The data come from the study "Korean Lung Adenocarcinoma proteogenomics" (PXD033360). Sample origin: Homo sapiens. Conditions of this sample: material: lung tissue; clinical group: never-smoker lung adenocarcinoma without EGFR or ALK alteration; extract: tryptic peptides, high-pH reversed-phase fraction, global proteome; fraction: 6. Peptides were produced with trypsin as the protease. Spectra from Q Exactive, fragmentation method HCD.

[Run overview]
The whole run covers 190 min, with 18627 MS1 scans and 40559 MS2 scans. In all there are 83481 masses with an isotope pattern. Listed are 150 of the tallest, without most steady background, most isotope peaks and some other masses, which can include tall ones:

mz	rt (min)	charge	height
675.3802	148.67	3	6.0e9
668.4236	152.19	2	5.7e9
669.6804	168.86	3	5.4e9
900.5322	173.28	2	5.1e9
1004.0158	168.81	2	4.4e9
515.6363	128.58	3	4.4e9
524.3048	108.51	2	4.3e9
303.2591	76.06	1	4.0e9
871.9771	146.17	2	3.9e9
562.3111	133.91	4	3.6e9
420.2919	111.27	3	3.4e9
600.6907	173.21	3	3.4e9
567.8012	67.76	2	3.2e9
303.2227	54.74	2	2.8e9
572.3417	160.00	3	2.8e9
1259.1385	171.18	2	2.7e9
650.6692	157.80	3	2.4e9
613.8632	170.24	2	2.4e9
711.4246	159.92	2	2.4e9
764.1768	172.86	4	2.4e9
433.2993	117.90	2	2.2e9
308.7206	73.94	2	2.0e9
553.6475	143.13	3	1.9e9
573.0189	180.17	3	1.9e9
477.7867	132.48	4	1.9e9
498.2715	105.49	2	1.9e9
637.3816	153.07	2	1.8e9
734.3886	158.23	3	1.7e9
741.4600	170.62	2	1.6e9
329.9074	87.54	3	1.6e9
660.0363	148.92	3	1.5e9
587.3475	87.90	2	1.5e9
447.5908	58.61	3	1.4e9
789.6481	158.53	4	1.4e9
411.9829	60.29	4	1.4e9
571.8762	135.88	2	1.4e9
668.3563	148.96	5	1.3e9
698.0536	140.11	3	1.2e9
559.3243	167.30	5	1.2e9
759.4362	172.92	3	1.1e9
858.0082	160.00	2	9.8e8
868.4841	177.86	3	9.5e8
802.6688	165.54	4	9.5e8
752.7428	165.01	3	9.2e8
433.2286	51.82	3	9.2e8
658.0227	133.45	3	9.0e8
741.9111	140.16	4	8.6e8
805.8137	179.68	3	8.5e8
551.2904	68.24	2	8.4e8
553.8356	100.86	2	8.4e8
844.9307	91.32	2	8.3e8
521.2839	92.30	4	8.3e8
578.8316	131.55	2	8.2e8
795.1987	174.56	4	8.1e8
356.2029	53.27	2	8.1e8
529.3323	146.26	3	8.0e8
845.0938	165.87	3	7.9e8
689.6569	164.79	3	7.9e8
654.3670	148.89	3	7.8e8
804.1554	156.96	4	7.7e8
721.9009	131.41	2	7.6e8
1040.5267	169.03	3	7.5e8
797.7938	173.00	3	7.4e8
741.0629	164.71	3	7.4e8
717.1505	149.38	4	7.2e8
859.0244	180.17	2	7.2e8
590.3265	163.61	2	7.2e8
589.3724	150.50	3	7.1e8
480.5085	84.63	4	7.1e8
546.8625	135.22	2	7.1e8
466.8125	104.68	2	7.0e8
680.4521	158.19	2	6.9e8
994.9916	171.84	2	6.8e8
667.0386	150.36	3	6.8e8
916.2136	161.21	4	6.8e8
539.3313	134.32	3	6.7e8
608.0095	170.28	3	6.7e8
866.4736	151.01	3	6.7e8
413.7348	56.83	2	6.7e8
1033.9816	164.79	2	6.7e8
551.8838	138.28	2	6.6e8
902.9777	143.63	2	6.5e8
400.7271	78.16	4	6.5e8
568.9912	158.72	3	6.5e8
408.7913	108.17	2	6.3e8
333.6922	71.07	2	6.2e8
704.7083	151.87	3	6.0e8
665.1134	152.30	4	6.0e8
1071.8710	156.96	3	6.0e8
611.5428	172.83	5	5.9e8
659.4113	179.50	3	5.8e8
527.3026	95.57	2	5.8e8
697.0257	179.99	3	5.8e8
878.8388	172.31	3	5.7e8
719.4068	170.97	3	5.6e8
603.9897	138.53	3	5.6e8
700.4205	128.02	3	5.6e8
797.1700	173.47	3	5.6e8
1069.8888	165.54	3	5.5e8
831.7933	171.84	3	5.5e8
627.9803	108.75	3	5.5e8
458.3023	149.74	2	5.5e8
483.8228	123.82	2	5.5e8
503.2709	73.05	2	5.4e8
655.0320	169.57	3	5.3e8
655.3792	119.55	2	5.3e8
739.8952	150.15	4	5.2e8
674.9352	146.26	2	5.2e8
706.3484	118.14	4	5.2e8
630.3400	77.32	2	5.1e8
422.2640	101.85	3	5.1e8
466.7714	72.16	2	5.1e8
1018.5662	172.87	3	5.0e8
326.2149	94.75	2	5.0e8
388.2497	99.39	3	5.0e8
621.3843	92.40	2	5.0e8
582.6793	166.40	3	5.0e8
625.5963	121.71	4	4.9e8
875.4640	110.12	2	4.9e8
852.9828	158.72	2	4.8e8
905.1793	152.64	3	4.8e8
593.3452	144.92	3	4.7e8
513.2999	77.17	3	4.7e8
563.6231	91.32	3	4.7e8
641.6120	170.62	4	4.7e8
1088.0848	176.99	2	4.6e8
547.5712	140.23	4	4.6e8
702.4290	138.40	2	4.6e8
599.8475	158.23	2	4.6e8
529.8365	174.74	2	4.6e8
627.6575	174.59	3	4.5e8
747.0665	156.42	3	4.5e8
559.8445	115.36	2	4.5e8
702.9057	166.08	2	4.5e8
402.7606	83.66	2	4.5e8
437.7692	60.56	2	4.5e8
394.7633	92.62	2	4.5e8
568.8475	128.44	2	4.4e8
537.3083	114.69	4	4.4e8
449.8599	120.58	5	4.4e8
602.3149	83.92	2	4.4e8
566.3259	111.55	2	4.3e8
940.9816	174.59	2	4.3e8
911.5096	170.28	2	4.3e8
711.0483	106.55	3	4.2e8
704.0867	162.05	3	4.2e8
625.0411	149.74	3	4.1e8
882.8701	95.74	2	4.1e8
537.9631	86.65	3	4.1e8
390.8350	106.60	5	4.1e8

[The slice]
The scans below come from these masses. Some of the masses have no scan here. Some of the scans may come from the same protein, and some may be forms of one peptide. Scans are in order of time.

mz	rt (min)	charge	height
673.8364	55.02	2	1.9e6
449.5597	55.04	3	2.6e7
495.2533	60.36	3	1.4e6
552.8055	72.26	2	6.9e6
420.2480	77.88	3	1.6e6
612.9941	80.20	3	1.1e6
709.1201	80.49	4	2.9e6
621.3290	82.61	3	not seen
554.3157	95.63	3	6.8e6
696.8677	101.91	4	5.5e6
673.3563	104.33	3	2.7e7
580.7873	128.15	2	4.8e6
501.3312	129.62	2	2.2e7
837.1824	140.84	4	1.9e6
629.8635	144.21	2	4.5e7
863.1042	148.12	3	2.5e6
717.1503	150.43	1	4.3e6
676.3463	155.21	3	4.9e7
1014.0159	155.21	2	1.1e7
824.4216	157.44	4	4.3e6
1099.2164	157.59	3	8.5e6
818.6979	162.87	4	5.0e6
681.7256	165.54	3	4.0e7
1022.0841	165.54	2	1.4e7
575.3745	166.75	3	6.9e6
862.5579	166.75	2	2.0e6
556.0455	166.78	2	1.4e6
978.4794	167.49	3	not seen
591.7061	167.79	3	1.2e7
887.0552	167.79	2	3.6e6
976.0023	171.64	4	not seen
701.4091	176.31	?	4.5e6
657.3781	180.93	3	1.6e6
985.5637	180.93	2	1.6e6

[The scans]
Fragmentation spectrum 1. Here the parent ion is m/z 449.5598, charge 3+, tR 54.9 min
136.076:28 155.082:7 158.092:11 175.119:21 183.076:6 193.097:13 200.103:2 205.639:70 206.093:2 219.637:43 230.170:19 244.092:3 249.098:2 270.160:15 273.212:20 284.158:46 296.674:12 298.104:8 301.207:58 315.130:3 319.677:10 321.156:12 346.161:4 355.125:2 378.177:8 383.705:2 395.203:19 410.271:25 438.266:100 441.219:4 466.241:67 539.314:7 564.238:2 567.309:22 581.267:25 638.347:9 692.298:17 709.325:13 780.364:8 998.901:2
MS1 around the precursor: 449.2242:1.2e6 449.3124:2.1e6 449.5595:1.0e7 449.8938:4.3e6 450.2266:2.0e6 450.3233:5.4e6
Peak annotations:
175.119: y1 +R
395.203: y3 +GY
466.241: y4 +A
581.267: y5 +D
709.325: y6 +Q
780.364: y7 +A
301.207: b1 +(+229.16)-A
438.266: b2 +H
219.637: b2(2+)
567.309: b3 +E
284.158: b3(2+)
638.347: b4 +A
319.677: b4(2+)
383.705: b5(2+) +Q
441.219: b6(2+) +D
158.092: y1-NH3
321.156: y2-NH3
378.177: y3-NH3
564.238: y5-NH3
692.298: y6-NH3
346.161: y6-H2O(2+)
273.212: a1
410.271: a2
539.314: a3
200.103: internal AQ
244.092: internal QD
315.130: internal AQD
136.076: immonium Y
230.170: cleaved tag
Candidate: (+229.16)-AHEAQDAGYR
How sure: near certain
From: Protein phosphatase 3 catalytic subunit alpha (PPP3CA, Q08209) (or a close relative)

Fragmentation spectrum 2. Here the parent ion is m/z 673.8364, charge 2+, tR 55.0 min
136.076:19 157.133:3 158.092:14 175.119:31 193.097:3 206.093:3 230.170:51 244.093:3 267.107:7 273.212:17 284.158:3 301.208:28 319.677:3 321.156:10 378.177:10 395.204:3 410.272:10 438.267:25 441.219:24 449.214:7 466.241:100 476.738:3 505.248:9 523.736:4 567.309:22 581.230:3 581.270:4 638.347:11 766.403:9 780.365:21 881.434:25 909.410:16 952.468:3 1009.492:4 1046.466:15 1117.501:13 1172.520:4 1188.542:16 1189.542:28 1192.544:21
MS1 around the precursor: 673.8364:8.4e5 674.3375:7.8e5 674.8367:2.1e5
The same neutral mass as scan 1, in a different charge state and at about the same time. Shared peaks include scan 1's b3, b4, b6(2+), y1, y3, y4, y5 and y7.
Peak annotations:
175.119: y1 +R
395.204: y3 +GY
466.241: y4 +A
581.270: y5 +D
780.365: y7 +AQ
909.410: y8 +E
1046.466: y9 +H
523.736: y9(2+)
301.208: b1 +(+229.16)-A
438.267: b2 +H
567.309: b3 +E
638.347: b4 +A
766.403: b5 +Q
881.434: b6 +D
441.219: b6(2+)
952.468: b7 +A
476.738: b7(2+)
1009.492: b8 +G
505.248: b8(2+)
158.092: y1-NH3
321.156: y2-NH3
378.177: y3-NH3
449.214: y4-NH3
273.212: a1
410.272: a2
244.093: internal QD
267.107: internal HE
136.076: immonium Y
230.170: cleaved tag
Candidate: (+229.16)-AHEAQDAGYR
How sure: near certain
From: Protein phosphatase 3 catalytic subunit alpha (PPP3CA, Q08209) (or a close relative)

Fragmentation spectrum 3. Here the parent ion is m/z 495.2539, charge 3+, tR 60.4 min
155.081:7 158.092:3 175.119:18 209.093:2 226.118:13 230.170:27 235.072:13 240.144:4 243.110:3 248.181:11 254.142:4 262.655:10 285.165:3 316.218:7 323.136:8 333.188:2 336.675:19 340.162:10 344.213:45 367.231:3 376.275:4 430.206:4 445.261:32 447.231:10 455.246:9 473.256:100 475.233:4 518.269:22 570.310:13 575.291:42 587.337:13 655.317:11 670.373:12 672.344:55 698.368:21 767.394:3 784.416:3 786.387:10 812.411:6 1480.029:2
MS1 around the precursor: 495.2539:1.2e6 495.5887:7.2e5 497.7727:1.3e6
Peak annotations:
175.119: y1 +R
333.188: y3 +SA
447.231: y4 +N
518.269: y5 +A
575.291: y6 +G
672.344: y7 +P
336.675: y7(2+)
786.387: y8 +N
344.213: b1 +(+229.16)-N
473.256: b2 +E
570.310: b3 +P
698.368: b4 +Q
812.411: b5 +N
158.092: y1-NH3
430.206: y4-NH3
655.317: y7-NH3
455.246: b2-H2O
316.218: a1
445.261: a2
670.373: a4
784.416: a5
155.081: internal PG
226.118: internal PQ
243.110: internal QN
340.162: internal PQN
230.170: cleaved tag
Candidate: (+229.16)-NEPQNPGANSAR
How sure: near certain
From: Ras-related protein Rab-5A (RAB5A, P20339)

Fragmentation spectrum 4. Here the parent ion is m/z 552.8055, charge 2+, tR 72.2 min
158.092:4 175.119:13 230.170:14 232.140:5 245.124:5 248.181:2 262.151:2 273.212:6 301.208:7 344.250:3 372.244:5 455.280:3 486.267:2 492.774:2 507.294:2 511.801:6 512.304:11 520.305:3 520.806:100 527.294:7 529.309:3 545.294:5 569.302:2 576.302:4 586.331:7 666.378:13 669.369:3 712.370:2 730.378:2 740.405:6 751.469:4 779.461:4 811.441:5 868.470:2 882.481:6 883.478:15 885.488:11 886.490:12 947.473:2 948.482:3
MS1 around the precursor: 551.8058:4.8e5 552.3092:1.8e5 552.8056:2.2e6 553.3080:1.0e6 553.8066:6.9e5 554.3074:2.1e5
Peak annotations:
175.119: y1 +R
262.151: y2 +S
529.309: y5 +PGI
586.331: y6 +G
301.208: b1 +(+229.16)-A
372.244: b2 +A
576.302: b4 +M(+15.99)G
730.378: b6 +PG
158.092: y1-NH3
245.124: y2-NH3
569.302: y6-NH3
669.369: y7-CH4SO
740.405: y8-CH4SO
455.280: b3-CH4SO
512.304: b4-CH4SO
666.378: b6-CH4SO
712.370: b6-H2O
779.461: b7-CH4SO
273.212: a1
344.250: a2
520.806: parent-CH4SO(2+)
230.170: cleaved tag
Candidate: (+229.16)-AAM(+15.99)GPGISR
How sure: near certain
From: Phosphopentomutase (PGM2, Q96G03)

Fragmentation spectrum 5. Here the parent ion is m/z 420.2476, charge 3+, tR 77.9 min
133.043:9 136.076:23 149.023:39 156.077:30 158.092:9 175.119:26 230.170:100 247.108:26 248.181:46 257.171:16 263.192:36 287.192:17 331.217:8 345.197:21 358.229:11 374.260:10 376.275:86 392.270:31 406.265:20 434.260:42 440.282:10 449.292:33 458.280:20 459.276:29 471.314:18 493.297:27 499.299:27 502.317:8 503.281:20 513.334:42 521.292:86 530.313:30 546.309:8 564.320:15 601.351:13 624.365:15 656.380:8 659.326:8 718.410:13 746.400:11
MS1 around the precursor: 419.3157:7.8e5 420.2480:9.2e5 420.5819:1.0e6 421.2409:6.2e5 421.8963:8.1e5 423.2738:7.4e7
Peak annotations:
376.275: y1 +K(+229.16)
513.334: y2 +H
257.171: y2(2+)
287.192: b1 +(+229.16)-G
434.260: b2 +F
521.292: b3 +S
746.400: b5 +PQ
624.365: y3-NH3
503.281: b3-H2O
406.265: a2
493.297: a3
718.410: a5
230.170: cleaved tag
Candidate: (+229.16)-GFSPQHK(+229.16)
How sure: very likely
From: Protein phosphatase 3 catalytic subunit alpha (PPP3CA, Q08209)

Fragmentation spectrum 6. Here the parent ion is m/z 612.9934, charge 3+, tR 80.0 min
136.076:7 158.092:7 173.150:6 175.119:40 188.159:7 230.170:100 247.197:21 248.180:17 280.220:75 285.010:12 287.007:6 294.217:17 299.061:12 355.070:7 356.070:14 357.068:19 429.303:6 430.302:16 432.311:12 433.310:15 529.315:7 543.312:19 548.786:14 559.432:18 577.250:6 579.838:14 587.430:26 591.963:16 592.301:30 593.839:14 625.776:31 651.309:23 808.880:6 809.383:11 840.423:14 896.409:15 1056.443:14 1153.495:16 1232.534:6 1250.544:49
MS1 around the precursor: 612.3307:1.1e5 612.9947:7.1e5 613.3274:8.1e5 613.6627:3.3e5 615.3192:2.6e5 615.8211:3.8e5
Peak annotations:
175.119: y1 +R
651.309: y5
896.409: y8 +GST
1056.443: y9 +C(+57.02)
1153.495: y10 +P
577.250: y10(2+)
1250.544: y11 +P
625.776: y11(2+)
587.430: b1 +(+229.16)-K(+229.16)
294.217: b1(2+)
543.312: b6(2+)
593.839: b7(2+) +T
158.092: y1-NH3
1232.534: y11-H2O
559.432: a1
136.076: immonium Y
230.170: cleaved tag
Candidate: (+229.16)-K(+229.16)PPC(+57.02)GSTPYSER
How sure: near certain
From: Zinc finger protein 185 (ZNF185, O15231)

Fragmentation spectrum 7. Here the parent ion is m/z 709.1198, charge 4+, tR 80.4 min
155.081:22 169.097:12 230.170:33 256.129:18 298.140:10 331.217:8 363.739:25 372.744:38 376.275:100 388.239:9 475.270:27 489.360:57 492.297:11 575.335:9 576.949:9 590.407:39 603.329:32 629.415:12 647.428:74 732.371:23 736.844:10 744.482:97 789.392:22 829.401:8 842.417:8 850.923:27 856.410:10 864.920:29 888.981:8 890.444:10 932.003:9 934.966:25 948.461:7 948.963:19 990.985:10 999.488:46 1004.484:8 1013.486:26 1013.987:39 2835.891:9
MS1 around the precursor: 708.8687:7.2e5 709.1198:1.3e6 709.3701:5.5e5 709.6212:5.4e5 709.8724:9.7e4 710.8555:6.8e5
Peak annotations:
376.275: y1 +K(+229.16)
489.360: y2 +L
590.407: y3 +T
647.428: y4 +G
744.482: y5 +P
372.744: y5(2+)
331.217: b1 +(+229.16)-T
388.239: b2 +G
475.270: b3 +S
603.329: b4 +Q
732.371: b5 +E
789.392: b6 +G
890.444: b7 +T
629.415: y4-H2O
363.739: y5-H2O(2+)
575.335: a4
155.081: internal PG
169.097: internal PA
256.129: internal PGT
298.140: internal PAE
230.170: cleaved tag
Candidate: (+229.16)-TGSQEGTSM(+15.99)EGSRPAAPAEPGTLK(+229.16)
How sure: very likely
From: Protein HID1 (HID1, Q8IV36)

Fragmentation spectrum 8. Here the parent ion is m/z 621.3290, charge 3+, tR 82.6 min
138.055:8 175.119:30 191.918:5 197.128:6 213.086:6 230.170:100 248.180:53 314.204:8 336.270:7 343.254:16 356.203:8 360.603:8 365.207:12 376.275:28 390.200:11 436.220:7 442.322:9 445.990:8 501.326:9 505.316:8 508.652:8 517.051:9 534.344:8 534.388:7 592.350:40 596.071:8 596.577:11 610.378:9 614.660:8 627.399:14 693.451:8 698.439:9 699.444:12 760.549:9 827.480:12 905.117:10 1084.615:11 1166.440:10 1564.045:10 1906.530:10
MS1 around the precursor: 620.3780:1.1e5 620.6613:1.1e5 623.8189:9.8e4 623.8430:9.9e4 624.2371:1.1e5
Peak annotations:
376.275: y1 +K(+229.16)
505.316: y2 +E
592.350: y3 +S
365.207: y4(2+) +H
343.254: b1 +(+229.16)-L
442.322: b2 +V
627.399: b4 +QG
698.439: b5 +A
827.480: b6 +E
356.203: y4-H2O(2+)
436.220: y5-H2O(2+)
610.378: b4-NH3
614.660: parent-H2O(3+)
230.170: cleaved tag
699.444: b5 iso1
Candidate: (+229.16)-LVQGAESGC(+57.02)HSEK(+229.16) selected as M+2
How sure: near certain
From: Protein HID1 (HID1, Q8IV36)

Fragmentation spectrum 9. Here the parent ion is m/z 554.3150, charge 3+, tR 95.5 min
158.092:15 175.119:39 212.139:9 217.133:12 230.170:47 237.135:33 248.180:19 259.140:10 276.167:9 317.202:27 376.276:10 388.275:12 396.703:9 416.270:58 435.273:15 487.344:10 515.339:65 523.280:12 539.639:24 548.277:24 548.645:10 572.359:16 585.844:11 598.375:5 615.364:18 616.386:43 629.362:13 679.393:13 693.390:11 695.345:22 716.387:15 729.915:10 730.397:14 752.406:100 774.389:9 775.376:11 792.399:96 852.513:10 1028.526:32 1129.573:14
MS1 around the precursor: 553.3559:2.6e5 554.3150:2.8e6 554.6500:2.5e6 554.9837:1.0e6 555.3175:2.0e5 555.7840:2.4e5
Peak annotations:
175.119: y1 +R
276.167: y2 +T
548.277: y5 +GSQ
695.345: y6 +F
792.399: y7 +P
396.703: y7(2+)
523.280: y9(2+) +PR
317.202: b1 +(+229.16)-S
416.270: b2 +V
515.339: b3 +V
616.386: b4 +T
435.273: b6(2+) +PR
585.844: b9(2+) +PFG
629.362: b10(2+) +S
693.390: b11(2+) +Q
158.092: y1-NH3
259.140: y2-NH3
774.389: y7-H2O
775.376: y7-NH3
1028.526: y9-NH3
1129.573: y10-NH3
598.375: b4-H2O
852.513: b6-NH3
388.275: a2
487.344: a3
548.645: parent-NH3(3+)
230.170: cleaved tag
Candidate: (+229.16)-SVVTPRPFGSQTR
How sure: near certain
From: LIM domain only protein 7 (LMO7, Q8WWI1)

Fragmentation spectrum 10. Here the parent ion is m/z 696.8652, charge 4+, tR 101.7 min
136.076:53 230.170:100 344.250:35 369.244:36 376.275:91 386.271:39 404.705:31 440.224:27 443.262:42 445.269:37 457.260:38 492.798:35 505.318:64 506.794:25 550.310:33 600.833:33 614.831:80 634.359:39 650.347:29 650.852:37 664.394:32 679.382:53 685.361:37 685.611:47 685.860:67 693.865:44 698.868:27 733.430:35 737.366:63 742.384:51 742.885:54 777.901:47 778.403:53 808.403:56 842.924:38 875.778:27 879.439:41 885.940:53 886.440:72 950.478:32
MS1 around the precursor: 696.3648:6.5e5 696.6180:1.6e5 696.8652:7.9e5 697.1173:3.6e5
Peak annotations:
376.275: y1 +K(+229.16)
505.318: y2 +E
634.359: y3 +E
733.430: y4 +V
445.269: y5(2+) +R
698.868: y9(2+)
742.384: y10(2+) +S
777.901: y11(2+) +A
885.940: y13(2+) +SE
386.271: b1 +(+229.16)-R
457.260: b6(2+)
506.794: b7(2+) +V
550.310: b8(2+) +S
614.831: b9(2+) +E
650.347: b10(2+) +A
693.865: b11(2+) +S
664.394: b4-NH3
136.076: immonium Y
230.170: cleaved tag
650.852: b10(2+) iso1
742.885: y10(2+) iso1
778.403: y11(2+) iso1
886.440: y13(2+) iso1
Candidate: (+229.16)-RPPTMTVSEASYQSERVEEK(+229.16) selected as M+2
How sure: near certain
From: LIM domain only protein 7 (LMO7, Q8WWI1)

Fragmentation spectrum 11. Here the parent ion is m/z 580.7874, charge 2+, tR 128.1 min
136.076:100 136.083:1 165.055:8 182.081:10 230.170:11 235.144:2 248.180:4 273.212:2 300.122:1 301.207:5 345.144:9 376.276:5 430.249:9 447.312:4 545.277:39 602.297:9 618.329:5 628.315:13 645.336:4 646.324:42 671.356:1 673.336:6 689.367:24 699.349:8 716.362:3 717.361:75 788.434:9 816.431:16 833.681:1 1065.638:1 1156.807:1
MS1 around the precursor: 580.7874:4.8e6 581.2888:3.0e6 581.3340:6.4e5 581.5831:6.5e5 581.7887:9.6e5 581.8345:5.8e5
Peak annotations: -
Candidate: no confident match

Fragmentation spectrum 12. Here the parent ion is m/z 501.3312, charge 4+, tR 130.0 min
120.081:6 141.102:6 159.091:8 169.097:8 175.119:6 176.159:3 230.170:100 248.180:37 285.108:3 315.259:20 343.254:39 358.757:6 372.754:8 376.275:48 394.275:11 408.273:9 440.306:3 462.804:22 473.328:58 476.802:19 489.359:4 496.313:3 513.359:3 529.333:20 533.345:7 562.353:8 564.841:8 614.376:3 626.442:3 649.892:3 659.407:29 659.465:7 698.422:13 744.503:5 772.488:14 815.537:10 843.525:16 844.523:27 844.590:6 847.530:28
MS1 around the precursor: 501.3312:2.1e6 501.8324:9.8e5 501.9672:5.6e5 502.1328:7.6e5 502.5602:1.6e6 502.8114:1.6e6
Peak annotations: -
Candidate: no peptide assigned

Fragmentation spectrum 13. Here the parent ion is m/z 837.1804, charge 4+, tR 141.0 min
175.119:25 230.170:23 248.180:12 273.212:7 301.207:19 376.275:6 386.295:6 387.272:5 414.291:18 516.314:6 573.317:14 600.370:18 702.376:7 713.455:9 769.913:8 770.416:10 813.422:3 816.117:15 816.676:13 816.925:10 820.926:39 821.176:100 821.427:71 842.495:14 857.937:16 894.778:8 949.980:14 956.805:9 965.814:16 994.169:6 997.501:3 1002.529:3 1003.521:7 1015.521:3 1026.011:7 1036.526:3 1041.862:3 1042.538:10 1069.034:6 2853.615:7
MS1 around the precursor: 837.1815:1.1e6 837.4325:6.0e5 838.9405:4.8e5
Peak annotations:
175.119: y1 +R
387.272: y3 +IV
516.314: y4 +E
702.376: y6 +GE
573.317: y10(2+)
857.937: y16(2+)
949.980: y18(2+) +PS
301.207: b1 +(+229.16)-A
414.291: b2 +I
600.370: b3 +W
713.455: b4 +I
842.495: b5 +E
1002.529: b6 +C(+57.02)
1015.521: y9-NH3
273.212: a1
386.295: a2
820.926: parent-CH4SO(4+)
230.170: cleaved tag
821.176: parent-CH4SO(4+) iso1
821.427: parent-CH4SO(4+) iso2
Candidate: (+229.16)-AIWIEC(+57.02)LPSM(+15.99)PSPAGSQELSSRGEEIVR selected as M+1
How sure: likely
Alternatives: (+229.16)-AIWIEC(+57.02)LP(+15.99)SMPSPAGSQELSSRGEEIVR selected as M+1 (long shot)
These differ only in where the modification sits.
From: Zinc finger protein 185 (ZNF185, O15231)

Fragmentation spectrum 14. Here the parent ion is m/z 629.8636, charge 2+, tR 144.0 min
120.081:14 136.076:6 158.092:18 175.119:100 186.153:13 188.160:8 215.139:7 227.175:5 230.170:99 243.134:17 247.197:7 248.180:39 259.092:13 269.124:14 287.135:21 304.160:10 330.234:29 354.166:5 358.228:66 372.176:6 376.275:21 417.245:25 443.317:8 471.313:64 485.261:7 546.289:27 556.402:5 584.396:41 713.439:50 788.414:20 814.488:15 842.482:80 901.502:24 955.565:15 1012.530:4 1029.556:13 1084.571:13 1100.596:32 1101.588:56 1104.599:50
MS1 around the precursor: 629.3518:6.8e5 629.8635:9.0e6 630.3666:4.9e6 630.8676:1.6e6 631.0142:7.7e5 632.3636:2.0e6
Peak annotations:
175.119: y1 +R
304.160: y2 +E
417.245: y3 +L
546.289: y4 +E
788.414: y6 +LE
901.502: y7 +L
358.228: b1 +(+229.16)-Q
471.313: b2 +L
584.396: b3 +L
713.439: b4 +E
842.482: b5 +E
955.565: b6 +L
158.092: y1-NH3
287.135: y2-NH3
330.234: a1
443.317: a2
556.402: a3
814.488: a5
215.139: internal LE-CO
227.175: internal LL
243.134: internal LE
259.092: internal EE
354.166: internal LEE-H2O
372.176: internal LEE
485.261: internal LLEE
230.170: cleaved tag
Candidate: (+229.16)-QLLEELER
How sure: near certain
From: Arginine and glutamate-rich protein 1 (ARGLU1, Q9NWB6)

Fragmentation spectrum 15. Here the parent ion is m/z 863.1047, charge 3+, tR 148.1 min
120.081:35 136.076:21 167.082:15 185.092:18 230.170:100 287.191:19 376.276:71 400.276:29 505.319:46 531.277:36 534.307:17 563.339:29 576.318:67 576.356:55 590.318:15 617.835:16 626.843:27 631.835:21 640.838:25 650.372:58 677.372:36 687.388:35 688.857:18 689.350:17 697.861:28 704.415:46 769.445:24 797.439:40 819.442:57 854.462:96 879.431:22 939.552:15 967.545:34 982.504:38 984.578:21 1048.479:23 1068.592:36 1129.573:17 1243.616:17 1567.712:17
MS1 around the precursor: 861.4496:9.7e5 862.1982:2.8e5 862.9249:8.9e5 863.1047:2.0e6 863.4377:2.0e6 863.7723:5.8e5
Peak annotations:
376.276: y1 +K(+229.16)
505.319: y2 +E
576.356: y3 +A
704.415: y4 +Q
819.442: y5 +D
982.504: y6 +Y
1129.573: y7 +F
287.191: b1 +(+229.16)-G
400.276: b2 +I
563.339: b3 +Y
650.372: b4 +S
797.439: b5 +F
854.462: b6 +G
967.545: b7 +L
1243.616: b9 +M(+15.99)E
687.388: y4-NH3
769.445: a5
939.552: a7
120.081: immonium F
136.076: immonium Y
230.170: cleaved tag
Candidate: (+229.16)-GIYSFGLM(+15.99)ETNFYDQAEK(+229.16)
How sure: very likely
From: Tetratricopeptide repeat protein 38 (TTC38, Q5R3I4)

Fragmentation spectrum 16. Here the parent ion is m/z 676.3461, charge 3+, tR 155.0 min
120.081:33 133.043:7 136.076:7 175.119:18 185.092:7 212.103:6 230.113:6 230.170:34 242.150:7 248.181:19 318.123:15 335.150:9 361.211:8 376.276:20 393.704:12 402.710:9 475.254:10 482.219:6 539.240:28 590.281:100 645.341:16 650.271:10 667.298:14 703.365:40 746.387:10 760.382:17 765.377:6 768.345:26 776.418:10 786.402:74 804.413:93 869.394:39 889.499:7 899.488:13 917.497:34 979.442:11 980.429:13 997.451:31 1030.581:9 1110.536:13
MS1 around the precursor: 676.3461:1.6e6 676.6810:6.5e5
Peak annotations:
175.119: y1 +R
335.150: y2 +C(+57.02)
482.219: y3 +F
539.240: y4 +G
667.298: y5 +Q
768.345: y6 +T
869.394: y7 +T
997.451: y8 +Q
1110.536: y9 +I
361.211: b1 +(+229.16)-M
475.254: b2 +N
590.281: b3 +D
703.365: b4 +L
804.413: b5 +T
917.497: b6 +I
1030.581: b7 +I
318.123: y2-NH3
650.271: y5-NH3
979.442: y8-H2O
980.429: y8-NH3
786.402: b5-H2O
899.488: b6-H2O
776.418: a5
889.499: a6
212.103: internal QT-H2O
230.113: internal QT
242.150: internal IQ
120.081: immonium F
133.043: immonium C(cam)
230.170: cleaved tag
Candidate: (+229.16)-MNDLTIIQTTQGFC(+57.02)R
How sure: near certain
From: Phosphopentomutase (PGM2, Q96G03)

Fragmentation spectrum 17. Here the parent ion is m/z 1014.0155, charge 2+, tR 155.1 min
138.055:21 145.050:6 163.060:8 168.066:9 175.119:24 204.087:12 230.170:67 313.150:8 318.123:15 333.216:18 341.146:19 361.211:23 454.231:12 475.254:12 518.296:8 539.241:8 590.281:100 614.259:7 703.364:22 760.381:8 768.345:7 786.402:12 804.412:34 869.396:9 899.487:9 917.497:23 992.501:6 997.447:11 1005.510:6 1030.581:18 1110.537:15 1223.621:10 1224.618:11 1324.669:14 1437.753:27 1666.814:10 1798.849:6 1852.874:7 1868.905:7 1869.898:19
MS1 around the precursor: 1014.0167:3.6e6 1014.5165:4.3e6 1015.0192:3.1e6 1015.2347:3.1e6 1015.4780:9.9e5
Same neutral mass as scan 16, in a different charge state and at about the same time. Shared peaks include that scan's b6, b7, y1, y4, y6, y7, y8 and y9.
Peak annotations:
175.119: y1 +R
539.241: y4 +GFC(+57.02)
768.345: y6 +TQ
869.396: y7 +T
997.447: y8 +Q
1110.537: y9 +I
1223.621: y10 +I
1324.669: y11 +T
1437.753: y12 +L
1666.814: y14 +ND
361.211: b1 +(+229.16)-M
475.254: b2 +N
590.281: b3 +D
703.364: b4 +L
804.412: b5 +T
917.497: b6 +I
1030.581: b7 +I
318.123: y2-NH3
786.402: b5-H2O
899.487: b6-H2O
333.216: a1
1005.510: parent-NH3(2+)
230.170: cleaved tag
1224.618: y10 iso1
Candidate: (+229.16)-MNDLTIIQTTQGFC(+57.02)R
How sure: near certain
From: Phosphopentomutase (PGM2, Q96G03)

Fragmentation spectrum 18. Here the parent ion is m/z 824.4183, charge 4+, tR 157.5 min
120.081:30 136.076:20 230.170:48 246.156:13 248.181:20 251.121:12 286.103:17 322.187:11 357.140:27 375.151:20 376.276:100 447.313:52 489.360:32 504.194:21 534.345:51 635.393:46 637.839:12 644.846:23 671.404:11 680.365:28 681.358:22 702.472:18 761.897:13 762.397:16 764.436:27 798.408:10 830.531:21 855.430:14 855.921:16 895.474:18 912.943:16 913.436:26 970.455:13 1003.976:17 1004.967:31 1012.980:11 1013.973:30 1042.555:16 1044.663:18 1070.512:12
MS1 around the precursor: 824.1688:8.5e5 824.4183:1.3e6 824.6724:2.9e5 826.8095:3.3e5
Peak annotations:
376.276: y1 +K(+229.16)
447.313: y2 +A
534.345: y3 +S
635.393: y4 +T
764.436: y5 +E
895.474: y6 +M
1042.555: y7 +F
671.404: b4
637.839: b9(2+)
681.358: b10(2+) +S
798.408: b12(2+) +YA
855.921: b13(2+) +D
913.436: b14(2+) +D
970.455: b15(2+) +N
1013.973: b16(2+) +S
1070.512: b17(2+) +L
1004.967: b16-H2O(2+)
120.081: immonium F
136.076: immonium Y
230.170: cleaved tag
Candidate: (+229.16)-RAVDFQEAQSYADDNSLLFMETSAK(+229.16)
How sure: near certain
From: Ras-related protein Rab-5A (RAB5A, P20339)

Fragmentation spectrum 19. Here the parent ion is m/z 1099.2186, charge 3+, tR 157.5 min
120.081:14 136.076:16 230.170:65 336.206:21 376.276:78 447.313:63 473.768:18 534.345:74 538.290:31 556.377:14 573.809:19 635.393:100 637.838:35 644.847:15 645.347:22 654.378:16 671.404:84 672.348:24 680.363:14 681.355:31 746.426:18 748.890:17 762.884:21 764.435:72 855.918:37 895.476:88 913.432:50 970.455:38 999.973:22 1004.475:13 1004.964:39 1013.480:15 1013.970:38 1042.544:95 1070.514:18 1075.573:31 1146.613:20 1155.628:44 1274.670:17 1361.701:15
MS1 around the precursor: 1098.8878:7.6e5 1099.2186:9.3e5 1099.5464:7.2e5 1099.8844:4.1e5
Peak annotations:
376.276: y1 +K(+229.16)
447.313: y2 +A
534.345: y3 +S
635.393: y4 +T
764.435: y5 +E
895.476: y6 +M
1042.544: y7 +F
1155.628: y8 +L
556.377: b3 +(+229.16)-RAV
671.404: b4 +D
336.206: b4(2+)
473.768: b6(2+) +FQ
1075.573: b7 +E
538.290: b7(2+)
1146.613: b8 +A
573.809: b8(2+)
1274.670: b9 +Q
637.838: b9(2+)
1361.701: b10 +S
681.355: b10(2+)
762.884: b11(2+) +Y
855.918: b13(2+) +AD
913.432: b14(2+) +D
970.455: b15(2+) +N
1013.970: b16(2+) +S
1070.514: b17(2+) +L
746.426: y5-H2O
654.378: b4-NH3
672.348: b10-H2O(2+)
1004.964: b16-H2O(2+)
120.081: immonium F
136.076: immonium Y
230.170: cleaved tag
Candidate: (+229.16)-RAVDFQEAQSYADDNSLLFMETSAK(+229.16) selected as M+1
How sure: near certain
From: Ras-related protein Rab-5A (RAB5A, P20339)

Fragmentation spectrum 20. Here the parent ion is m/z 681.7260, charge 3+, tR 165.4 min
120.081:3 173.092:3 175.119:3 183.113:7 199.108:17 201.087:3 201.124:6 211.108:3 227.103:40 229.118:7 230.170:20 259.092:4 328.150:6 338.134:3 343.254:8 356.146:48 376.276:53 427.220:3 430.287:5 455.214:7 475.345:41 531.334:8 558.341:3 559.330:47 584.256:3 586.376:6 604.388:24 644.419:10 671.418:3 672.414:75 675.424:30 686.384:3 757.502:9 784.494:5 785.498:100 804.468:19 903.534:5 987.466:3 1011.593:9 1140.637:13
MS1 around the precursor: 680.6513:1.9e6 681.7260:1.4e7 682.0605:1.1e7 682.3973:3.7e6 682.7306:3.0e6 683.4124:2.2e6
Peak annotations:
376.276: y1 +K(+229.16)
475.345: y2 +V
604.388: y3 +E
675.424: y4 +A
804.468: y5 +E
903.534: y6 +V
686.384: y10(2+)
343.254: b1 +(+229.16)-L
430.287: b2 +S
559.330: b3 +E
672.414: b4 +L
785.498: b5 +L
1011.593: b7 +PE
1140.637: b8 +E
586.376: y3-H2O
531.334: a3
644.419: a4
757.502: a5
173.092: internal EA-CO
199.108: internal PE-CO
201.087: internal EA
201.124: internal EV-CO
211.108: internal EV-H2O
227.103: internal PE
229.118: internal EV
259.092: internal EE
338.134: internal PEE-H2O
356.146: internal PEE
455.214: internal PEEV
584.256: internal PEEVE
230.170: cleaved tag
Candidate: (+229.16)-LSELLPEEVEAEVK(+229.16)
How sure: near certain
From: Nucleolar protein 58 (NOP58, Q9Y2X3)

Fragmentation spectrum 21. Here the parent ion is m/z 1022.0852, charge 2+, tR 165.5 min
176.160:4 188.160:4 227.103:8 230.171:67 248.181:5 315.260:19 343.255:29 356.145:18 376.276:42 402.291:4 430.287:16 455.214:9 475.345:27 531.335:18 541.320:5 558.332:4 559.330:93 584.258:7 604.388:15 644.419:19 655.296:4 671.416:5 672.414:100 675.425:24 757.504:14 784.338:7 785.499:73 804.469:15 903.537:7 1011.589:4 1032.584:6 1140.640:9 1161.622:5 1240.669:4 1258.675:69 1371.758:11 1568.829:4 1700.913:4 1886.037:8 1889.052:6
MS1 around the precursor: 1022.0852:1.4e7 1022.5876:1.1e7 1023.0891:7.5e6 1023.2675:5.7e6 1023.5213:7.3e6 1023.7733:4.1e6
The same neutral mass as scan 20, at another charge and at about the same time. Recurring here: scan 20's b7, b8, y1, y2, y3, y4, y5 and y6.
Peak annotations:
376.276: y1 +K(+229.16)
475.345: y2 +V
604.388: y3 +E
675.425: y4 +A
804.469: y5 +E
903.537: y6 +V
1032.584: y7 +E
1161.622: y8 +E
1258.675: y9 +P
1371.758: y10 +L
1700.913: y13 +SEL
343.255: b1 +(+229.16)-L
430.287: b2 +S
559.330: b3 +E
672.414: b4 +L
785.499: b5 +L
1011.589: b7 +PE
1140.640: b8 +E
1568.829: b12
1240.669: y9-H2O
541.320: b3-H2O
315.260: a1
402.291: a2
531.335: a3
644.419: a4
757.504: a5
227.103: internal PE
356.145: internal PEE
455.214: internal PEEV
584.258: internal PEEVE
655.296: internal PEEVEA
230.171: cleaved tag
Candidate: (+229.16)-LSELLPEEVEAEVK(+229.16)
How sure: near certain
From: Nucleolar protein 58 (NOP58, Q9Y2X3)

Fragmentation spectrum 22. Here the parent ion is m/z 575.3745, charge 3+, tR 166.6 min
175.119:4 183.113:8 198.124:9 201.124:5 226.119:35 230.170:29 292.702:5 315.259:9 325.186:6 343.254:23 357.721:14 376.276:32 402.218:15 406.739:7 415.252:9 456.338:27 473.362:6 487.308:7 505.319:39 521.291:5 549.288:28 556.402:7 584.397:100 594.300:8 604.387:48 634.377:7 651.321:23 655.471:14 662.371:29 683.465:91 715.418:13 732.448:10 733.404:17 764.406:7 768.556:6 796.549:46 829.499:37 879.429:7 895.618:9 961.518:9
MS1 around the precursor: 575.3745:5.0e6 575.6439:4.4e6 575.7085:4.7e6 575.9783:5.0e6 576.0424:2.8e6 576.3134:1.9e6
Peak annotations:
376.276: y1 +K(+229.16)
505.319: y2 +E
604.387: y3 +V
732.448: y4 +Q
829.499: y5 +P
415.252: y5(2+)
343.254: b1 +(+229.16)-L
456.338: b2 +L
584.397: b3 +Q
683.465: b4 +V
796.549: b5 +L
895.618: b6 +V
487.308: y2-H2O
715.418: y4-NH3
357.721: y4-H2O(2+)
406.739: y5-NH3(2+)
315.259: a1
556.402: a3
655.471: a4
768.556: a5
198.124: internal PQ-CO
226.119: internal PQ
325.186: internal VPQ
230.170: cleaved tag
Candidate: (+229.16)-LLQVLVPQVEK(+229.16)
How sure: near certain
From: Protein HID1 (HID1, Q8IV36)
Probable co-eluting peptide: (+229.16)-GDFLALDLGGTNFR [z=3] - y1 175.119, b2 402.218, b3 549.288, y5 594.300, y6 651.321, b4 662.371, b5 733.404, y7 764.406, y8 879.429, b7 961.518

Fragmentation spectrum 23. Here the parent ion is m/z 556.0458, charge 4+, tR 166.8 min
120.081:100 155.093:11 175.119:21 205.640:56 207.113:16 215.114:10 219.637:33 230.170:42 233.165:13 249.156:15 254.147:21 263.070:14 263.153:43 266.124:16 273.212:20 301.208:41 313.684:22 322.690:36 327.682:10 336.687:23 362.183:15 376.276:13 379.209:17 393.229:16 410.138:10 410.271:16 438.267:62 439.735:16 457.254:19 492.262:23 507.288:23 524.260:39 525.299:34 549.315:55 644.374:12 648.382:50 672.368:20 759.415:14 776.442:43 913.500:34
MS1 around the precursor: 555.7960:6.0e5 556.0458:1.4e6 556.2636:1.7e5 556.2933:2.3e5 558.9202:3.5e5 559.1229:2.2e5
Peak annotations:
175.119: y1 +R
379.209: y3 +FG
549.315: y5 +GL
648.382: y6 +V
776.442: y7 +Q
913.500: y8 +H
457.254: y8(2+)
301.208: b1 +(+229.16)-A
438.267: b2 +H
219.637: b2(2+)
525.299: b3 +S
263.153: b3(2+)
672.368: b4 +F
336.687: b4(2+)
393.229: b5(2+) +L
524.260: b7(2+) +M(+15.99)D
215.114: y2-NH3
362.183: y3-NH3
759.415: y7-NH3
507.288: b3-H2O
254.147: b3-H2O(2+)
327.682: b4-H2O(2+)
273.212: a1
410.271: a2
644.374: a4
263.070: internal M(+15.99)D
266.124: internal HQ
410.138: internal M(+15.99)DF
120.081: immonium F
230.170: cleaved tag
Candidate: (+229.16)-AHSFLM(+15.99)DFIHQVGLFGR selected as M+1
How sure: near certain
From: Nuclear pore complex protein Nup133 (NUP133, Q8WUM0)

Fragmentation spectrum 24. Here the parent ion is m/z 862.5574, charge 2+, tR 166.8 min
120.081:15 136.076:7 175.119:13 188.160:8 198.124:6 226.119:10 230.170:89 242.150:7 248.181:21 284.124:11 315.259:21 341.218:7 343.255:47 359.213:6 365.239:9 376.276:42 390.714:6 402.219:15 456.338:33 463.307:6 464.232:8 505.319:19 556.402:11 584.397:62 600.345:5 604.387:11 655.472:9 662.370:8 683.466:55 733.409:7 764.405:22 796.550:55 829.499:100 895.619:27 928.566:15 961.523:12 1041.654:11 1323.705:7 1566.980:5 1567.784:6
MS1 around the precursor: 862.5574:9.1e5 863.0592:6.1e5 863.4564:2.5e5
Same neutral mass as scan 22, at another charge and at about the same time. The peaks in common include scan 22's b3, b4, b5, b6, y1, y2, y3 and y5.
Peak annotations:
376.276: y1 +K(+229.16)
505.319: y2 +E
604.387: y3 +V
829.499: y5 +PQ
928.566: y6 +V
1041.654: y7 +L
343.255: b1 +(+229.16)-L
456.338: b2 +L
584.397: b3 +Q
683.466: b4 +V
796.550: b5 +L
895.619: b6 +V
315.259: a1
556.402: a3
655.472: a4
198.124: internal PQ-CO
226.119: internal PQ
242.150: internal LQ
341.218: internal LQV
230.170: cleaved tag
Candidate: (+229.16)-LLQVLVPQVEK(+229.16)
How sure: near certain
From: Protein HID1 (HID1, Q8IV36)

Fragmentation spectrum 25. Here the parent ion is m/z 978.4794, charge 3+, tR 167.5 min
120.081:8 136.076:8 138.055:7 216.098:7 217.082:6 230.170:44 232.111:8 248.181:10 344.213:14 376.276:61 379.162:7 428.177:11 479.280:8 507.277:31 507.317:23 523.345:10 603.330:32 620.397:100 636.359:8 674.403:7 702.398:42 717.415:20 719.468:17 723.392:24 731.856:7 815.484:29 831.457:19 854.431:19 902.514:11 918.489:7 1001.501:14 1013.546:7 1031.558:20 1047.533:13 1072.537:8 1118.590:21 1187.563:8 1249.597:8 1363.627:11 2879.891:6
Peak annotations:
376.276: y1 +K(+229.16)
507.317: y2 +M
636.359: y3 +E
723.392: y4 +S
854.431: y5 +M
1001.501: y6 +F
1072.537: y7 +A
1187.563: y8 +D
603.330: b4
702.398: b5 +V
815.484: b6 +L
902.514: b7 +S
1031.558: b8 +E
1118.590: b9 +S
1013.546: b8-H2O
674.403: a5
216.098: internal SQ
217.082: internal SE
428.177: internal PSQD
120.081: immonium F
230.170: cleaved tag
Candidate: (+229.16)-ASSQVLSESPSQDSLDAFMSEMK(+229.16) selected as M+1
How sure: very likely
Alternatives: (+229.16)-ASSQVLSESPSQ(+0.98)DSLDAFMSEMK(+229.16) (long shot)
A deamidated peptide is hard to tell from a heavier isotope of the unmodified one.
From: Kanadaptin (SLC4A1AP, Q9BWU0)

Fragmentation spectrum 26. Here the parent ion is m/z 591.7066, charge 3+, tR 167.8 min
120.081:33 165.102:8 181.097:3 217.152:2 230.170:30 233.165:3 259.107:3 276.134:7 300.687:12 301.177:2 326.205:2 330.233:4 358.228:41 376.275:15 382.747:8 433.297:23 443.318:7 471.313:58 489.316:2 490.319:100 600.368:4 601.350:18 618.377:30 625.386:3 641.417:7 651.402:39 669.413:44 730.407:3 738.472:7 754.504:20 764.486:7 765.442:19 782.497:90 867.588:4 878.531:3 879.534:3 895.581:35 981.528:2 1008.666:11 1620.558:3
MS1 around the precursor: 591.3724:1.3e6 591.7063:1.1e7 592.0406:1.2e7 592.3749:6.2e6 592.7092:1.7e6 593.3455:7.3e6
Peak annotations:
376.275: y1 +K(+229.16)
433.297: y2 +G
217.152: y2(2+)
490.319: y3 +G
618.377: y4 +Q
765.442: y5 +F
878.531: y6 +L
358.228: b1 +(+229.16)-Q
471.313: b2 +L
669.413: b4 +PT
782.497: b5 +L
895.581: b6 +I
1008.666: b7 +L
600.368: y4-H2O
601.350: y4-NH3
301.177: y4-NH3(2+)
651.402: b4-H2O
764.486: b5-H2O
330.233: a1
443.318: a2
641.417: a4
754.504: a5
867.588: a6
276.134: internal FQ
120.081: immonium F
230.170: cleaved tag
879.534: y6 iso1
Candidate: (+229.16)-QLPTLILFQGGK(+229.16)
How sure: near certain
From: Thioredoxin-related transmembrane protein 2 (TMX2, Q9Y320)

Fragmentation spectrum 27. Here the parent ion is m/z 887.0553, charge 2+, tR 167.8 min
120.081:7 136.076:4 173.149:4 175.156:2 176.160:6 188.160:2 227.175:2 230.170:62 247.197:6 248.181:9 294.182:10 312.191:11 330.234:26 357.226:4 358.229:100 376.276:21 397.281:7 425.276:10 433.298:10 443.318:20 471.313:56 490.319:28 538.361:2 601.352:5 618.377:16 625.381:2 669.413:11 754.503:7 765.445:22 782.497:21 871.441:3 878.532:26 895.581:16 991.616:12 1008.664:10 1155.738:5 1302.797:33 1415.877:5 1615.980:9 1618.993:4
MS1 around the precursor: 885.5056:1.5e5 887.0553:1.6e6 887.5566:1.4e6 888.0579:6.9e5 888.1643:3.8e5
The same neutral mass as scan 26, in a different charge state and at about the same time. The peaks in common include scan 26's b6, b7, y1, y2, y3, y4, y5 and y6.
Peak annotations:
376.276: y1 +K(+229.16)
433.298: y2 +G
490.319: y3 +G
618.377: y4 +Q
765.445: y5 +F
878.532: y6 +L
991.616: y7 +I
1302.797: y10 +PTL
1415.877: y11 +L
358.229: b1 +(+229.16)-Q
471.313: b2 +L
669.413: b4 +PT
782.497: b5 +L
895.581: b6 +I
1008.664: b7 +L
1155.738: b8 +F
601.352: y4-NH3
330.234: a1
443.318: a2
754.503: a5
227.175: internal LI
294.182: internal LPT-H2O
312.191: internal LPT
425.276: internal LPTL
538.361: internal PTLIL
120.081: immonium F
230.170: cleaved tag
Candidate: (+229.16)-QLPTLILFQGGK(+229.16)
How sure: near certain
From: Thioredoxin-related transmembrane protein 2 (TMX2, Q9Y320)

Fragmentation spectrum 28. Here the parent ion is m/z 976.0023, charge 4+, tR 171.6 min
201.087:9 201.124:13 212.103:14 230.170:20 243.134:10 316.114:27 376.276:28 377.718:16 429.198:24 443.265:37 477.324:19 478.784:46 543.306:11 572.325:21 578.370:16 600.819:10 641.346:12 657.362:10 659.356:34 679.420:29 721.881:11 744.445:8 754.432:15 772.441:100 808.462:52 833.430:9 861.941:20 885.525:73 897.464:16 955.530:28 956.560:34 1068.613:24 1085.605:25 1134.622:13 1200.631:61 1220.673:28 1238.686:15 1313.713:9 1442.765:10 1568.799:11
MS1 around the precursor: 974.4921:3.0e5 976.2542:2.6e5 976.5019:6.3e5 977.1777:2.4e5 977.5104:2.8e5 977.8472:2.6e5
Peak annotations:
376.276: y1 +K(+229.16)
477.324: y2 +T
578.370: y3 +T
679.420: y4 +T
808.462: y5 +E
955.530: y6 +F
1068.613: y7 +I
572.325: b3 +(+229.16)-ENV
659.356: b4 +S
772.441: b5 +I
885.525: b6 +L
956.560: b7 +A
1085.605: b8 +E
1200.631: b9 +D
1313.713: b10 +L
1442.765: b11 +E
1238.686: y9-CH4SO
641.346: b4-H2O
754.432: b5-H2O
1568.799: b13-H2O
744.445: a5
201.087: internal AE
201.124: internal SI
212.103: internal PN
243.134: internal LE
316.114: internal AED
429.198: internal LAED
230.170: cleaved tag
Candidate: (+229.16)-ENVSILAEDLEGSLASSVAGPNSESM(+15.99)IFETTTK(+229.16)
How sure: very likely
From: Nuclear pore complex protein Nup133 (NUP133, Q8WUM0)

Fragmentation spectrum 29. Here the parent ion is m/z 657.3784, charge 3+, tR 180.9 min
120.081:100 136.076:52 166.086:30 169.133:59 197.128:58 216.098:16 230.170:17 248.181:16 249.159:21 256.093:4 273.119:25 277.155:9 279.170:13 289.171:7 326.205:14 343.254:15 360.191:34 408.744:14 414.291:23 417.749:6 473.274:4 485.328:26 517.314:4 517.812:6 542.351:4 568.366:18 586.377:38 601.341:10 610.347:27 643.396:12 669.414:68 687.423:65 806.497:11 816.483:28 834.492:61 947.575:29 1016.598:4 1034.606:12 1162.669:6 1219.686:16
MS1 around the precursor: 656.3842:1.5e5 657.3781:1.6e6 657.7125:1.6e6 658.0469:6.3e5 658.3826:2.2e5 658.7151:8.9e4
Peak annotations:
166.086: y1 +F
279.170: y2 +L
343.254: b1 +(+229.16)-L
414.291: b2 +A
485.328: b3 +A
586.377: b4 +T
687.423: b5 +T
834.492: b6 +F
947.575: b7 +I
1034.606: b8 +S
1162.669: b9 +Q
1219.686: b10 +G
568.366: b4-H2O
669.414: b5-H2O
816.483: b6-H2O
1016.598: b8-H2O
806.497: a6
169.133: internal PV-CO
197.128: internal PV
216.098: internal SQ
249.159: internal YL-CO
273.119: internal SQG
277.155: internal YL
360.191: internal PVY
473.274: internal IPVY
120.081: immonium F
136.076: immonium Y
230.170: cleaved tag
Candidate: (+229.16)-LAATTFISQGIPVYLF
How sure: near certain
From: Phosphopentomutase (PGM2, Q96G03)

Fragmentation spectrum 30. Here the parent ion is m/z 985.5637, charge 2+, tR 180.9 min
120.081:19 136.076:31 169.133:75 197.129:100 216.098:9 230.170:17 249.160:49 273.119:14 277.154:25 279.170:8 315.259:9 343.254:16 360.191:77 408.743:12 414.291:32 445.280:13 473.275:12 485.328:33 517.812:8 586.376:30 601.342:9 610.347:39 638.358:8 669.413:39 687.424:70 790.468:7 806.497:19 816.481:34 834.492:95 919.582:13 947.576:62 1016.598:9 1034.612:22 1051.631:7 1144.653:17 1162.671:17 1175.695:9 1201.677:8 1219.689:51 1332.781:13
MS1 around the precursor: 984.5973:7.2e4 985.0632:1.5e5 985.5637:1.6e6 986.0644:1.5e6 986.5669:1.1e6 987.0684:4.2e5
The same neutral mass as scan 29, in a different charge state and at about the same time. Shared peaks include scan 29's b4, b5, b6, b7, b8, b9, b10 and y2.
Peak annotations:
279.170: y2 +LF
638.358: y5 +PVY
343.254: b1 +(+229.16)-L
414.291: b2 +A
485.328: b3 +A
586.376: b4 +T
687.424: b5 +T
834.492: b6 +F
947.576: b7 +I
1034.612: b8 +S
1162.671: b9 +Q
1219.689: b10 +G
1332.781: b11 +I
669.413: b5-H2O
816.481: b6-H2O
1016.598: b8-H2O
1144.653: b9-H2O
1201.677: b10-H2O
315.259: a1
806.497: a6
919.582: a7
169.133: internal PV-CO
197.129: internal PV
216.098: internal SQ
249.160: internal YL-CO
273.119: internal SQG
277.154: internal YL
360.191: internal PVY
473.275: internal IPVY
120.081: immonium F
136.076: immonium Y
230.170: cleaved tag
Candidate: (+229.16)-LAATTFISQGIPVYLF
How sure: near certain
From: Phosphopentomutase (PGM2, Q96G03)

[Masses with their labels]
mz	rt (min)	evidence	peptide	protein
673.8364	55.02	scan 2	(+229.16)-AHEAQDAGYR	PPP3CA (or a close relative)
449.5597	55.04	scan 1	(+229.16)-AHEAQDAGYR	PPP3CA (or a close relative)
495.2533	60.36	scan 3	(+229.16)-NEPQNPGANSAR	RAB5A
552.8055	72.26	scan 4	(+229.16)-AAM(+15.99)GPGISR	PGM2
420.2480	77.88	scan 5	(+229.16)-GFSPQHK(+229.16)	PPP3CA
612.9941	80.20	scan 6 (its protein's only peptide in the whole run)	(+229.16)-K(+229.16)PPC(+57.02)GSTPYSER	ZNF185 (rests on one peptide)
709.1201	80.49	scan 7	(+229.16)-TGSQEGTSM(+15.99)EGSRPAAPAEPGTLK(+229.16)	HID1
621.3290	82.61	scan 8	(+229.16)-LVQGAESGC(+57.02)HSEK(+229.16) selected as M+2	HID1
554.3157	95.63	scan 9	(+229.16)-SVVTPRPFGSQTR	LMO7
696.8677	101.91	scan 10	(+229.16)-RPPTMTVSEASYQSERVEEK(+229.16) selected as M+2	LMO7
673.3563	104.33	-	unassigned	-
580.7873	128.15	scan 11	unassigned	-
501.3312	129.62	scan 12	unassigned	-
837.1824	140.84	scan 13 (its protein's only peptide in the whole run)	(+229.16)-AIWIEC(+57.02)LPSM(+15.99)PSPAGSQELSSRGEEIVR selected as M+1 (site uncertain)	ZNF185 (rests on one peptide)
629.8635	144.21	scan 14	(+229.16)-QLLEELER	ARGLU1
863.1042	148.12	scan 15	(+229.16)-GIYSFGLM(+15.99)ETNFYDQAEK(+229.16)	TTC38
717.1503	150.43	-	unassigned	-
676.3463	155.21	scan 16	(+229.16)-MNDLTIIQTTQGFC(+57.02)R	PGM2
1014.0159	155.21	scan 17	(+229.16)-MNDLTIIQTTQGFC(+57.02)R	PGM2
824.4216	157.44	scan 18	(+229.16)-RAVDFQEAQSYADDNSLLFMETSAK(+229.16)	RAB5A
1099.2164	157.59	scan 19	(+229.16)-RAVDFQEAQSYADDNSLLFMETSAK(+229.16) selected as M+1	RAB5A
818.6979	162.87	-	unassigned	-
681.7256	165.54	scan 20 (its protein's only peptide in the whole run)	(+229.16)-LSELLPEEVEAEVK(+229.16)	NOP58 (rests on one peptide)
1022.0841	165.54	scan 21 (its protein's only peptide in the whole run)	(+229.16)-LSELLPEEVEAEVK(+229.16)	NOP58 (rests on one peptide)
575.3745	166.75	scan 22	(+229.16)-LLQVLVPQVEK(+229.16)	HID1
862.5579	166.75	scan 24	(+229.16)-LLQVLVPQVEK(+229.16)	HID1
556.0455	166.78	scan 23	(+229.16)-AHSFLM(+15.99)DFIHQVGLFGR selected as M+1	NUP133
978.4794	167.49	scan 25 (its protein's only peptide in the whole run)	(+229.16)-ASSQVLSESPSQDSLDAFMSEMK(+229.16) selected as M+1	SLC4A1AP (rests on one peptide)
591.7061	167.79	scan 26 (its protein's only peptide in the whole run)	(+229.16)-QLPTLILFQGGK(+229.16)	TMX2 (rests on one peptide)
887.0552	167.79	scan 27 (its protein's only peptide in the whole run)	(+229.16)-QLPTLILFQGGK(+229.16)	TMX2 (rests on one peptide)
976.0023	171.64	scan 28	(+229.16)-ENVSILAEDLEGSLASSVAGPNSESM(+15.99)IFETTTK(+229.16)	NUP133
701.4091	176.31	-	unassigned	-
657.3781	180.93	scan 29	(+229.16)-LAATTFISQGIPVYLF	PGM2
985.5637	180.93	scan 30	(+229.16)-LAATTFISQGIPVYLF	PGM2

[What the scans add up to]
- Scans 1, 2 and 5: 2 peptides of Protein phosphatase 3 catalytic subunit alpha (PPP3CA, Q08209). These scans cover residues 280-289 and 460-466 of its 521 residues. 1 of the peptides could also come from a close relative.
- Scans 3, 18 and 19: 2 peptides of Ras-related protein Rab-5A (RAB5A, P20339). These scans cover residues 141-165 and 184-195 of its 215 residues.
- Scans 4, 16, 17, 29 and 30: 3 peptides of Phosphopentomutase (PGM2, Q96G03). These scans cover residues 64-87 and 123-138 of its 612 residues.
- Scans 6 and 13: 2 peptides of Zinc finger protein 185 (ZNF185, O15231). These scans cover residues 257-284 and 612-623 of its 689 residues.
- Scans 7, 8, 22 and 24: 3 peptides of Protein HID1 (HID1, Q8IV36). These scans cover residues 77-89, 591-614 and 700-710 of its 788 residues.
- Scans 9 and 10: 2 peptides of LIM domain only protein 7 (LMO7, Q8WWI1). These scans cover residues 815-834 and 910-922 of its 1683 residues.
- Scans 23 and 28: 2 peptides of Nuclear pore complex protein Nup133 (NUP133, Q8WUM0). These scans cover residues 477-509 and 607-623 of its 1156 residues.